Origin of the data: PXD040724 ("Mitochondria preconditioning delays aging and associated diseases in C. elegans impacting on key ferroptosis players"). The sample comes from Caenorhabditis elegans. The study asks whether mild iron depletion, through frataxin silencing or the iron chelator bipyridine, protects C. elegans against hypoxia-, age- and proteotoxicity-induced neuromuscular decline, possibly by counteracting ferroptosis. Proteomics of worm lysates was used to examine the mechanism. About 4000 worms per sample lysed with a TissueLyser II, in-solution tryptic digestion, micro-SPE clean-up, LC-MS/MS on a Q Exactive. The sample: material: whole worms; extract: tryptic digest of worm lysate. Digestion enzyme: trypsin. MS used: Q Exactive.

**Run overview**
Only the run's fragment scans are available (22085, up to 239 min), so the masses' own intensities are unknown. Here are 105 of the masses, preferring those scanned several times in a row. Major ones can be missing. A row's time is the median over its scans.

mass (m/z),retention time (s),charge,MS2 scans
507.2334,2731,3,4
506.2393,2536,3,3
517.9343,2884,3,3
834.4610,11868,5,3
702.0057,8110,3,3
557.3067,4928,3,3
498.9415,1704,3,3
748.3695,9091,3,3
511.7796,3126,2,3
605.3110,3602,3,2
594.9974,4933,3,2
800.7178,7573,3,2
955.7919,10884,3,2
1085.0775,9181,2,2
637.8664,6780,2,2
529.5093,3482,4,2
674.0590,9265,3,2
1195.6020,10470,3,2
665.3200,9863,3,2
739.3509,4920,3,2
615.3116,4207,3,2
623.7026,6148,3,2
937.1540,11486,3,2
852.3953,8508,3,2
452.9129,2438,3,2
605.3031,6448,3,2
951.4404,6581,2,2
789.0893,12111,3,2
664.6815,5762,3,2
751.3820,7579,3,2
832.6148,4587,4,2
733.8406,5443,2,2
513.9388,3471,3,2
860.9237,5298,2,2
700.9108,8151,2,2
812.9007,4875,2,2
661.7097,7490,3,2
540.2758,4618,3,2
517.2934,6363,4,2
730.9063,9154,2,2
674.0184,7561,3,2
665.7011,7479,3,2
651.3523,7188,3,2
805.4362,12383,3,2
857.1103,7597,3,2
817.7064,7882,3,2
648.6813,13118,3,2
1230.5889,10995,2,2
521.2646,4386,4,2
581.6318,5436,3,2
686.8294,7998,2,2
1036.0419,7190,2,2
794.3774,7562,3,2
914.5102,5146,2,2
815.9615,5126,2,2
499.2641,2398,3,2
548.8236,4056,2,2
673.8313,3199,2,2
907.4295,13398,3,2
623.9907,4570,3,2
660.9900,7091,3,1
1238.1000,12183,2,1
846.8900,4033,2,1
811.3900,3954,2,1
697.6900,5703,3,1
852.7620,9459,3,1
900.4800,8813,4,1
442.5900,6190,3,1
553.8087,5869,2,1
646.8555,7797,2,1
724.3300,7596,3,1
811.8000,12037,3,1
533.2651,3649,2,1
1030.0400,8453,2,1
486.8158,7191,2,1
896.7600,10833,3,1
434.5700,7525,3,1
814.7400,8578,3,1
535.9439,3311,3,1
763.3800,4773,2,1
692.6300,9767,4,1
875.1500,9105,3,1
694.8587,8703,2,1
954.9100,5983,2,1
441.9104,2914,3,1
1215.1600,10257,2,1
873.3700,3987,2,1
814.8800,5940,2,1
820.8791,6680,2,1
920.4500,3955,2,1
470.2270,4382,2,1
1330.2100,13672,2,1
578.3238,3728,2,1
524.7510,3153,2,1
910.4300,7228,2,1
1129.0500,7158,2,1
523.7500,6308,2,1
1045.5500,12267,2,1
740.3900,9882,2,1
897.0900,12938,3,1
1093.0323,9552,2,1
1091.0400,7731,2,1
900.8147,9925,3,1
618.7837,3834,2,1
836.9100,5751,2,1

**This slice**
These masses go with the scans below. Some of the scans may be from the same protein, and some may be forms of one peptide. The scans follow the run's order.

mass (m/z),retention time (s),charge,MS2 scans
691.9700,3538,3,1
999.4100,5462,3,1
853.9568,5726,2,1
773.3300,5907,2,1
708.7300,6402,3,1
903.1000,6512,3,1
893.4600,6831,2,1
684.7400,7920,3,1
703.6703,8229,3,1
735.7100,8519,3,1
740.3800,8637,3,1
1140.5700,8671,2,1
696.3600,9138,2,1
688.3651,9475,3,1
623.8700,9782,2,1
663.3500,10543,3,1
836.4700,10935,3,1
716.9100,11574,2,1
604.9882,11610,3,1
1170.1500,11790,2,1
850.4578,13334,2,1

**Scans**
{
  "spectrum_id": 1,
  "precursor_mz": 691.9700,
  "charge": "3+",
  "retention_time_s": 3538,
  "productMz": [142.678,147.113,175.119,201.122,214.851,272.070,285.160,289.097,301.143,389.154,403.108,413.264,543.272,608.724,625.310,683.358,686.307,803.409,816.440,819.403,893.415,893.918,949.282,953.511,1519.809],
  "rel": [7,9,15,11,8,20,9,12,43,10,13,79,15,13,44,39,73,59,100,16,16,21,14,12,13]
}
First choice: QC(+57.02)MC(+57.02)EVQGQHPC(+57.02)TGLLR
Confidence: 90%
Not ruled out: n/a
Peak identities: 175.12: y1, 272.07: b2-17, 289.10: b2, 403.11: b3-17, 625.31: y11-17^2, 683.36: y12^2, 686.31: p-17^3, 816.44: y7, 893.42: y15^2, 893.92: y15^2+i

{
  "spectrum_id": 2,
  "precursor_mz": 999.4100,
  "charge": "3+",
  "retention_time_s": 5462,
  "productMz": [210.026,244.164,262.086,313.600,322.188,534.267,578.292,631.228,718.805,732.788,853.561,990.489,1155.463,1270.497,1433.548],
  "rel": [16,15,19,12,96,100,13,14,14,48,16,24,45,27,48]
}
First choice: TC(+57.02)YNLC(+57.02)VHNC(+57.02)AAVYDGSC(+57.02)TTDPDFR
Confidence: 90%
Not ruled out: n/a
Peak identities: 262.09: b2, 322.19: y2, 534.27: y4, 732.79: b12^2, 1155.46: y10, 1270.50: y11, 1433.55: y12

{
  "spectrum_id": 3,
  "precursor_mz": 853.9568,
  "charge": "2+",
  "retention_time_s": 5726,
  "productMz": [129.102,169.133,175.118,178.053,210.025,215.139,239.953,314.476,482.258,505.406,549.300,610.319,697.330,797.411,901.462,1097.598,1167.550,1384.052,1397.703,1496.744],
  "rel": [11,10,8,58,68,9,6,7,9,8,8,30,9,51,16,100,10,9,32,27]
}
First choice: IPVGDQPVNIEEQIR
Confidence: 99%
Not ruled out: n/a
Peak identities: 175.12: y1, 482.26: b5, 549.30: y9^2, 610.32: b6, 797.41: y14^2, 901.46: y7, 1097.60: y9, 1397.70: y12, 1496.74: y13

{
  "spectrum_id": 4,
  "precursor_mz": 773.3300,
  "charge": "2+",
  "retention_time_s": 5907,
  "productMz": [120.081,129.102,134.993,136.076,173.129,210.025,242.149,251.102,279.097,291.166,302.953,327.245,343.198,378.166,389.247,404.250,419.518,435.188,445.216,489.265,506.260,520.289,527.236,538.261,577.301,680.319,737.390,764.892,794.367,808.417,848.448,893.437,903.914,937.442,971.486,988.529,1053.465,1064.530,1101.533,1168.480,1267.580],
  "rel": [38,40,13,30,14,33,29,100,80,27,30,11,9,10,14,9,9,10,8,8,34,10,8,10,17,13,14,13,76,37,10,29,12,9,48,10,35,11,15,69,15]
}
First choice: DYVDC(+57.02)VNC(+57.02)MTLR
Confidence: 99%
Not ruled out: n/a
Peak identities: 136.08: Imm-Y, 251.10: a2, 279.10: b2, 378.17: b3, 389.25: y3, 520.29: y4, 527.24: y8^2, 680.32: y5, 794.37: y6, 893.44: y7, 1053.47: y8, 1168.48: y9, 1267.58: y10
Likely also present: LSNEEYAADFISGK, 2+, precursor 772.37. Ions: 291.17: y3, 404.25: y4, 808.42: y8, 971.49: y9

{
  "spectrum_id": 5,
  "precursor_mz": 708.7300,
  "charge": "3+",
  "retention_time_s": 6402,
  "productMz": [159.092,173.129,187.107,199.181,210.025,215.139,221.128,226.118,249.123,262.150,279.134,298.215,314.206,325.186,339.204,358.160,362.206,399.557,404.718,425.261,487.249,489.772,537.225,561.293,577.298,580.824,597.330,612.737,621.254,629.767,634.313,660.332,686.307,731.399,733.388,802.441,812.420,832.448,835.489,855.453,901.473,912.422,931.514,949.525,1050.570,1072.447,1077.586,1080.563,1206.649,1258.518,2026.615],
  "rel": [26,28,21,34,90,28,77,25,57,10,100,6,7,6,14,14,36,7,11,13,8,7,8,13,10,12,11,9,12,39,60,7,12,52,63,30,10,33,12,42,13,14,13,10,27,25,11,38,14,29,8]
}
First choice: KEDQIQLPQIVVVGSQSAGK
Confidence: 90%
Not ruled out: n/a
Peak identities: 187.11: y2-17, 339.20: internal-QLP, 362.21: y4, 577.30: y6, 597.33: b10^2, 634.31: y7, 733.39: y8, 832.45: y9, 855.45: b7, 931.51: y10, 1080.56: b9
Likely also present: ISKVDQHIGVTFAGLIADSR, 3+, precursor 709.72. Ions: 262.15: y2, 561.29: y5, 731.40: y7, 802.44: y8, 1206.65: y12

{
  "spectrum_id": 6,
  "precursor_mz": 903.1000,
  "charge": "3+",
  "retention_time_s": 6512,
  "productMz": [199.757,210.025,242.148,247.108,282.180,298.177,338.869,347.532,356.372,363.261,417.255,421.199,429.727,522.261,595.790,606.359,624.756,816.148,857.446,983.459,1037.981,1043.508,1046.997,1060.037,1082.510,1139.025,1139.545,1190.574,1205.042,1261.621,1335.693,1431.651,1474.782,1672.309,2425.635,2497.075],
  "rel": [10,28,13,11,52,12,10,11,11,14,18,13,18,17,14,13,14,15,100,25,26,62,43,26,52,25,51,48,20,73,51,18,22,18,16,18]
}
First choice: VSIMNAQC(+57.02)QSDLVAFGEPVEDKNR
Confidence: 90%
Not ruled out: n/a
Peak identities: 282.18: b3-18, 417.26: y3, 522.26: y9^2, 595.79: y10^2, 857.45: y7, 1037.98: y18-17^2, 1043.51: y9, 1139.03: y20^2, 1190.57: y10, 1261.62: y11

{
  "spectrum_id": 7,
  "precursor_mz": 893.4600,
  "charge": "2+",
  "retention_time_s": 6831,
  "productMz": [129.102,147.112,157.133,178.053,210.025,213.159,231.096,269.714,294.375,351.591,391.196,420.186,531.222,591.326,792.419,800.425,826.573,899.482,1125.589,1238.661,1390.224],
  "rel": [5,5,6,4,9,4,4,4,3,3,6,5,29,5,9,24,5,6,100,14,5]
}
First choice: QSANFLPEVPETQLGR
Confidence: 90%
Not ruled out: n/a
Peak identities: 231.10: internal-ET, 420.19: internal-SANF, 531.22: b5-17, 800.43: y7, 899.48: y8, 1125.59: y10, 1238.66: y11

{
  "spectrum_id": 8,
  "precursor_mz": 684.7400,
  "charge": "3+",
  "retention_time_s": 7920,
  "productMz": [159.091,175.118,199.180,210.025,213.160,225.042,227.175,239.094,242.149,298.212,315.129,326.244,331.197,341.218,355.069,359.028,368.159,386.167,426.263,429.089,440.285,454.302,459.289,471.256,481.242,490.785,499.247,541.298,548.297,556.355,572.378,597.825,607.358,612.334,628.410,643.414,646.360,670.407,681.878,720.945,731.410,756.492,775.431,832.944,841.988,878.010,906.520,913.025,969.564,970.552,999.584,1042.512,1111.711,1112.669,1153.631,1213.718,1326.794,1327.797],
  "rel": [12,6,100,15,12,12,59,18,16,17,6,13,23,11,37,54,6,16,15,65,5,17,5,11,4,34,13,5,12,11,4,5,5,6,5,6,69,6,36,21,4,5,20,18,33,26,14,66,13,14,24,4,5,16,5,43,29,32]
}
First choice: ILAAGGEIITLDQLALKSPK via the M+1 peak
Confidence: 99%
Not ruled out: n/a
Peak identities: 199.18: a2, 227.18: b2, 242.15: internal-QL, 298.21: b3, 315.13: internal-AGGE, 331.20: y3, 459.29: y4, 572.38: y5, 607.36: y11^2, 612.33: b7, 643.41: y6, 756.49: y7, 841.99: y16^2, 913.03: y18^2, 969.56: y19^2, 999.58: y9, 1112.67: y10, 1213.72: y11, 1326.79: y12, 1327.80: y12+i

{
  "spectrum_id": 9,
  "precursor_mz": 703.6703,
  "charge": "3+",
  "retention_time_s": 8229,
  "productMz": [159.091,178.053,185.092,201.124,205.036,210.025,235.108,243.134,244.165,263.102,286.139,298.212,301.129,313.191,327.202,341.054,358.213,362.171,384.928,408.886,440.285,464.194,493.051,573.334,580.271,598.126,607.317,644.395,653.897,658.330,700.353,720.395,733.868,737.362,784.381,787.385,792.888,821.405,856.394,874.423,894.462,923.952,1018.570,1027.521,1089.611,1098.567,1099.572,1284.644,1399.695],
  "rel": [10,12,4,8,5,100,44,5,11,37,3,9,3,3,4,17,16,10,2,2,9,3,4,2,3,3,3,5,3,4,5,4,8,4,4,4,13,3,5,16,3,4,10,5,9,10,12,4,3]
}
First choice: DFVYWNWAQLQYHNPK
Confidence: 99%
Not ruled out: n/a
Peak identities: 159.09: Imm-W, 235.11: a2, 244.17: y2, 263.10: b2, 301.13: internal-WN, 362.17: b3, 464.19: internal-YWN, 658.33: y5, 784.38: y12-17^2, 792.89: y12^2, 874.42: y13^2, 923.95: y14^2, 1098.57: y9, 1099.57: y9+i, 1284.64: y10

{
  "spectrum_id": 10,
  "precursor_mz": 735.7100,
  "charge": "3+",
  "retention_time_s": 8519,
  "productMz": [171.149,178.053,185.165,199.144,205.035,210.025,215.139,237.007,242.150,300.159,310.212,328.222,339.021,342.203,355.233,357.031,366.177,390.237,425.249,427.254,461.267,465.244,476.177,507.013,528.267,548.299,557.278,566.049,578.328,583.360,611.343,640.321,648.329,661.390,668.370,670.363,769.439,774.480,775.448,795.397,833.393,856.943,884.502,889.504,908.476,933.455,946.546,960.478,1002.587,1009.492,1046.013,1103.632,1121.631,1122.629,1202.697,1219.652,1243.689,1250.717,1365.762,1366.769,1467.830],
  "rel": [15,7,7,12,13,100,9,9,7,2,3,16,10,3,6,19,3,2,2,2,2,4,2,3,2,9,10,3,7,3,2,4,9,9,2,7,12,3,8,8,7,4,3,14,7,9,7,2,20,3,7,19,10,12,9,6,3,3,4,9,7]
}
First choice: IGGTYDMTYVTLDILSAKDK via the M+1 peak
Confidence: 99%
Not ruled out: n/a
Peak identities: 390.24: y3, 461.27: y4, 548.30: y5, 661.39: y6, 774.48: y7, 856.94: y15^2, 889.50: y8, 1002.59: y9, 1046.01: y19^2, 1103.63: y10, 1202.70: y11, 1365.76: y12, 1366.77: y12+i

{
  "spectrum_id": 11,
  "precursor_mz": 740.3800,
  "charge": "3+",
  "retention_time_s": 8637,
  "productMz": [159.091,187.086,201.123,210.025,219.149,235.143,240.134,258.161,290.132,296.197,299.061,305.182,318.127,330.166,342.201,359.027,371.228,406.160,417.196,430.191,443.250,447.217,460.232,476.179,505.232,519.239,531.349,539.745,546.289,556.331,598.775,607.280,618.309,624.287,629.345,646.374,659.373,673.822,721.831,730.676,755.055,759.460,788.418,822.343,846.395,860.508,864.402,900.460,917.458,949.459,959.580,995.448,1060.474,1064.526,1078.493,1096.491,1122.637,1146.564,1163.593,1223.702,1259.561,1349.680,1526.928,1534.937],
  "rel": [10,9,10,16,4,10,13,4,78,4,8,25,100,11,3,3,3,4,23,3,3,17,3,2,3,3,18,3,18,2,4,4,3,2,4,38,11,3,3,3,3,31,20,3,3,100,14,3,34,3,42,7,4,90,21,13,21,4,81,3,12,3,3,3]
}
First choice: EKIGGTYDMTYVTLDILSAK via the M+1 peak
Confidence: 99%
Not ruled out: n/a
Peak identities: 201.12: y2-17, 240.13: b2-18, 305.18: y3, 330.17: internal-TLD, 342.20: internal-LDI, 371.23: b3, 443.25: internal-TLDI, 531.35: y5, 539.75: b10-18^2, 629.35: y6-17, 646.37: y6, 721.83: b13-17^2, 759.46: y7, 846.40: b8-18, 860.51: y8, 864.40: b8, 959.58: y9, 995.45: b9, 1078.49: b10-18, 1096.49: b10, 1122.64: y10, 1259.56: b11

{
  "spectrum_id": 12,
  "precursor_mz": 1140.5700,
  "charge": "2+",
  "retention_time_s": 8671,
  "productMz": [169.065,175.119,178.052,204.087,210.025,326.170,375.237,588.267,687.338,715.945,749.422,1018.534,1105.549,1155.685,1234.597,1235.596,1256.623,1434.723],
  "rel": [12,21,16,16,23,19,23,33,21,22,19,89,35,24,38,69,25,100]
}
First choice: ASPEVFDVTVESPGDQFVSLR via the M+1 peak
Confidence: 90%
Not ruled out: n/a
Peak identities: 175.12: y1, 326.17: internal-PEV, 375.24: y3, 588.27: internal-PEVFD, 687.34: internal-PEVFDV, 749.42: y6, 1018.53: y9, 1105.55: y10, 1234.60: y11, 1235.60: y11+i, 1434.72: y13

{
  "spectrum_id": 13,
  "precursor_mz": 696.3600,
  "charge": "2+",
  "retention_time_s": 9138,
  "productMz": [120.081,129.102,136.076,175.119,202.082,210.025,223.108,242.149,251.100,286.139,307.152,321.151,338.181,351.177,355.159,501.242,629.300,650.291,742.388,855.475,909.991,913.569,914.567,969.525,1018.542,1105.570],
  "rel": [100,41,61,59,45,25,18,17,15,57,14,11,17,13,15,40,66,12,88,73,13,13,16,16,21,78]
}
First choice: no confident match

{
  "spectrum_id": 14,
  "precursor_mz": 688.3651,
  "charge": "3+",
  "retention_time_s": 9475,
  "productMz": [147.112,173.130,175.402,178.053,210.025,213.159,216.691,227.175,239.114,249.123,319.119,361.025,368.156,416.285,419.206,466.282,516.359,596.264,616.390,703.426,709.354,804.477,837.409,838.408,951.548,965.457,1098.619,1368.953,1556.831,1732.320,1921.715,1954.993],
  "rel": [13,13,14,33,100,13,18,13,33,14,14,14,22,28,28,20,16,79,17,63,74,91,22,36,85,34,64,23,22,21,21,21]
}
First choice: THEIDLQQFFTSTVGVLK
Confidence: 99%
Not ruled out: n/a
Peak identities: 147.11: y1, 213.16: internal-VL, 239.11: b2, 249.12: internal-FT, 368.16: b3, 416.29: y4, 419.21: b7^2, 596.26: b5, 703.43: y7, 709.35: b6, 804.48: y8, 837.41: b7, 951.55: y9, 965.46: b8, 1098.62: y10

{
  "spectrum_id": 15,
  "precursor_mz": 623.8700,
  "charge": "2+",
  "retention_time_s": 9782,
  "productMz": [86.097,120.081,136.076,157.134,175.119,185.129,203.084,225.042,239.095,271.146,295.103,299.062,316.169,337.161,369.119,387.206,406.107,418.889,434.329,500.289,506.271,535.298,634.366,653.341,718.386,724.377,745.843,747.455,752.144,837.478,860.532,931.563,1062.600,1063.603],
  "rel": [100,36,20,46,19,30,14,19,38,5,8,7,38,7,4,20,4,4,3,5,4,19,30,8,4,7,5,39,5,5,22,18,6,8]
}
First choice: AIMALLVNFVR
Confidence: 99%
Not ruled out: n/a
Peak identities: 86.10: Imm-L/I, 120.08: Imm-F, 157.13: a2, 175.12: y1, 185.13: b2, 203.08: internal-MA, 316.17: b3, 387.21: b4, 500.29: b5, 535.30: y4, 634.37: y5, 747.46: y6, 860.53: y7, 931.56: y8, 1062.60: y9, 1063.60: y9+i

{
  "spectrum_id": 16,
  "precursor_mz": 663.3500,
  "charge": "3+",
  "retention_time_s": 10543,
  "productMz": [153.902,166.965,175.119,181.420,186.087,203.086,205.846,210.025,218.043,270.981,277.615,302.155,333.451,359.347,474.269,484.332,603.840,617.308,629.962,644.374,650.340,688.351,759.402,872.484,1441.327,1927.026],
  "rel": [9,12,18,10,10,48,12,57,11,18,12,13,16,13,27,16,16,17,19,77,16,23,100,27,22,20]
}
First choice: MAVLAMALEGQIDGLDAIR via the M+1 peak
Confidence: 98%
Not ruled out: n/a
Peak identities: 175.12: y1, 186.09: internal-GQ, 203.09: b2, 302.16: b3, 474.27: y4, 617.31: b6, 644.37: y6, 650.34: y12^2, 688.35: b7, 759.40: y7, 872.48: y8

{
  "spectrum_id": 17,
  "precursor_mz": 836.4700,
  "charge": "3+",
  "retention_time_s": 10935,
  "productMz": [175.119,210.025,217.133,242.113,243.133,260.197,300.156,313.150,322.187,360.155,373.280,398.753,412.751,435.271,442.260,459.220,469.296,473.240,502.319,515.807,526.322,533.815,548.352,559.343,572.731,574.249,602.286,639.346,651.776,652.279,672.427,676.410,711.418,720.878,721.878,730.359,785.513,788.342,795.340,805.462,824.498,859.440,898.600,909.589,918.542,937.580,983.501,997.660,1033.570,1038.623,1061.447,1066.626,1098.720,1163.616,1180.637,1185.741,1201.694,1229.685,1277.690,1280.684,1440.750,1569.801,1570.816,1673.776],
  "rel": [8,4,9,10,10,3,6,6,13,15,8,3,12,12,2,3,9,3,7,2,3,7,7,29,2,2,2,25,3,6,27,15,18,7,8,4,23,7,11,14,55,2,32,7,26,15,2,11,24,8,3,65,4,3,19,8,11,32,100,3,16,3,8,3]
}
First choice: VRVPTTGIIEYPFDLEQIIFR via the M+1 peak
Confidence: 99%
Not ruled out: n/a
Peak identities: 175.12: y1, 243.13: internal-IE, 300.16: internal-PTT, 322.19: y2, 360.16: internal-PFD, 412.75: b8^2, 435.27: y3, 469.30: b9^2, 473.24: internal-PFDL, 533.82: b10^2, 548.35: y4, 602.29: internal-PFDLE, 639.35: y10^2, 676.41: y5, 711.42: b7, 720.88: y11^2, 805.46: y6, 824.50: b8, 909.59: a9, 918.54: y7, 937.58: b9, 1033.57: y8, 1038.62: a10, 1066.63: b10, 1163.62: y9-17, 1180.64: y9, 1201.69: a11, 1229.69: b11, 1277.69: y10, 1440.75: y11, 1569.80: y12, 1570.82: b14-18

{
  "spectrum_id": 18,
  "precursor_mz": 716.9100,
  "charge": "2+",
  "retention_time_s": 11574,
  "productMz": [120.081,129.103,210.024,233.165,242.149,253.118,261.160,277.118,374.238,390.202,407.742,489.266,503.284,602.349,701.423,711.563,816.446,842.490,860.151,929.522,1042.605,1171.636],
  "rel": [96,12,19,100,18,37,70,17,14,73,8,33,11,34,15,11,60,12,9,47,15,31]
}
First choice: IFELLDVLDNLK via the M+1 peak
Confidence: 99%
Not ruled out: n/a
Peak identities: 120.08: Imm-F, 129.10: y1-18, 233.17: a2, 261.16: b2, 277.12: internal-FE, 374.24: y3, 390.20: b3, 489.27: y4, 503.28: b4, 602.35: y5, 701.42: y6, 816.45: y7, 929.52: y8, 1042.61: y9

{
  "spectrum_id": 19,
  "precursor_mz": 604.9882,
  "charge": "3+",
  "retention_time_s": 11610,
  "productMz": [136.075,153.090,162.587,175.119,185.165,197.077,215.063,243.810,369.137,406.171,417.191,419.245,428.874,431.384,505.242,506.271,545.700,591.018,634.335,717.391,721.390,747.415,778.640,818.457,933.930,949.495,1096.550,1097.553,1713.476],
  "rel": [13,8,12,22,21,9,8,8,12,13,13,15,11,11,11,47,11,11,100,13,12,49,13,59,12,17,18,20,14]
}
First choice: LVYQNVFMAIQSMIR
Confidence: 99%
Not ruled out: n/a
Peak identities: 136.08: Imm-Y, 175.12: y1, 185.17: a2, 406.17: internal-YQN, 419.25: y3, 505.24: internal-VYQN, 506.27: y4, 634.34: y5, 717.39: b6, 747.42: y6, 818.46: y7, 949.50: y8, 1096.55: y9, 1097.55: y9+i

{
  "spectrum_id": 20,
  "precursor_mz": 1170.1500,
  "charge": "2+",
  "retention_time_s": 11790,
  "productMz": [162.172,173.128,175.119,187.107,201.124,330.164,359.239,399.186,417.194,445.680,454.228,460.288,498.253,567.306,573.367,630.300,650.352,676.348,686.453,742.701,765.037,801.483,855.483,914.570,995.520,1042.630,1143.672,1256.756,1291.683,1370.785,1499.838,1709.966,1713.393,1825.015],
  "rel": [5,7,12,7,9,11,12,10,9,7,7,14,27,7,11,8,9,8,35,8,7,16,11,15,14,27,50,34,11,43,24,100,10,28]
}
First choice: SLESVNPLENLTQLDILTAIR
Confidence: 99%
Not ruled out: n/a
Peak identities: 173.13: a2, 175.12: y1, 187.11: internal-SV, 201.12: b2, 330.16: b3, 359.24: y3, 399.19: b4-18, 417.19: b4, 454.23: internal-NPLE, 460.29: y4, 498.25: b5-18, 573.37: y5, 630.30: b6, 686.45: y6, 801.48: y7, 855.48: y15^2, 914.57: y8, 1042.63: y9, 1143.67: y10, 1256.76: y11, 1370.79: y12, 1499.84: y13, 1709.97: y15

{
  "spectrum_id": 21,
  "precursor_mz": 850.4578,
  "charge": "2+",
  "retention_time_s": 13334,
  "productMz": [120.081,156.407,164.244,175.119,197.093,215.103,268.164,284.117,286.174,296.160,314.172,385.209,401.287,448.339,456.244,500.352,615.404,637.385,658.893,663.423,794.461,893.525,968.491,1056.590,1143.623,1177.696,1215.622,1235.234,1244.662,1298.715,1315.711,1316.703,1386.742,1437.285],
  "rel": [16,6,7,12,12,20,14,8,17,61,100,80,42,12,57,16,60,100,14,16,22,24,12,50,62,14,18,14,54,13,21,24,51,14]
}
First choice: (+42.01)-ATVAATSYVMYVILR
Confidence: 99%
Not ruled out: n/a
Peak identities: 175.12: y1, 197.09: b2-18, 215.10: b2, 286.17: a3, 296.16: b3-18, 314.17: b3, 385.21: b4, 401.29: y3, 456.24: b5, 500.35: y4, 663.42: y5, 794.46: y6, 893.53: y7, 1056.59: y8, 1143.62: y9, 1244.66: y10, 1315.71: y11, 1316.70: y11+i, 1386.74: y12

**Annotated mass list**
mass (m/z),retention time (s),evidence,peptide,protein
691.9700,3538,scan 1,QC(+57.02)MC(+57.02)EVQGQHPC(+57.02)TGLLR,mrps-25
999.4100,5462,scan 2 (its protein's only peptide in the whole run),TC(+57.02)YNLC(+57.02)VHNC(+57.02)AAVYDGSC(+57.02)TTDPDFR,nspc-5 (rests on one peptide)
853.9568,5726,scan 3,IPVGDQPVNIEEQIR,drp-1
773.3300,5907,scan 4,DYVDC(+57.02)VNC(+57.02)MTLR,hat-1
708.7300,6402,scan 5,KEDQIQLPQIVVVGSQSAGK,drp-1
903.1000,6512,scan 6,VSIMNAQC(+57.02)QSDLVAFGEPVEDKNR,drp-1
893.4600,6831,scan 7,QSANFLPEVPETQLGR,drp-1
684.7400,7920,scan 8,ILAAGGEIITLDQLALKSPK via the M+1 peak,rpl-18
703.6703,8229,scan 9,DFVYWNWAQLQYHNPK,mrps-25
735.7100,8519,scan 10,IGGTYDMTYVTLDILSAKDK via the M+1 peak,ttr-15
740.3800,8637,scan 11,EKIGGTYDMTYVTLDILSAK via the M+1 peak,ttr-15
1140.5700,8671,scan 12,ASPEVFDVTVESPGDQFVSLR via the M+1 peak,hat-1
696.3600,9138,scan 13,unlabelled,-
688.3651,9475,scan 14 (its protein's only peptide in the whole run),THEIDLQQFFTSTVGVLK,5'-deoxynucleotidase HDDC2 (E1B6Q7) (rests on one peptide)
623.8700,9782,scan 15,AIMALLVNFVR,drp-1
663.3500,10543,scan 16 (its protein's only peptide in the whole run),MAVLAMALEGQIDGLDAIR via the M+1 peak,5'-deoxynucleotidase HDDC2 (E1B6Q7) (rests on one peptide)
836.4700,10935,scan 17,VRVPTTGIIEYPFDLEQIIFR via the M+1 peak,egl-30
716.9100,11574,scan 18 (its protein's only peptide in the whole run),IFELLDVLDNLK via the M+1 peak,5'-deoxynucleotidase HDDC2 (E1B6Q7) (rests on one peptide)
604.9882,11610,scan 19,LVYQNVFMAIQSMIR,egl-30
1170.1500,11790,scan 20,SLESVNPLENLTQLDILTAIR,drp-1
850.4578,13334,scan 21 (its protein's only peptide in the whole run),(+42.01)-ATVAATSYVMYVILR,peptidyl-tRNA hydrolase (A7WK43) (rests on one peptide)

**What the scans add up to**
- Scans 1 and 9: 2 peptides of Small ribosomal subunit protein mS25 (mrps-25, Q9N361). These scans cover residues 48-63 and 138-154 of its 170 residues.
- Scans 3, 5, 6, 7, 15 and 20: 6 peptides of Dynamin-1-like protein drp-1 (drp-1, Q8WQC9). These scans cover residues 21-40, 155-169, 310-333, 379-399, 595-610 and 645-655 of its 712 residues.
- Scans 4 and 12: 2 peptides of Histone acetyltransferase type B catalytic subunit (hat-1, Q21484). These scans cover residues 253-285 of its 411 residues.
- Scans 10 and 11: 2 peptides of Transthyretin-like protein 15 (ttr-15, Q22288). These scans cover residues 106-127 of its 130 residues.
- Scans 14, 16 and 18: 3 peptides of 5'-deoxynucleotidase HDDC2 (CELE_F45F2.9, E1B6Q7). These scans cover residues 6-17, 42-60 and 147-164 of its 187 residues.
- Scans 17 and 19: 2 peptides of Guanine nucleotide-binding protein subunit alpha (egl-30, G5EGU1). These scans cover residues 72-86 and 178-198 of its 355 residues.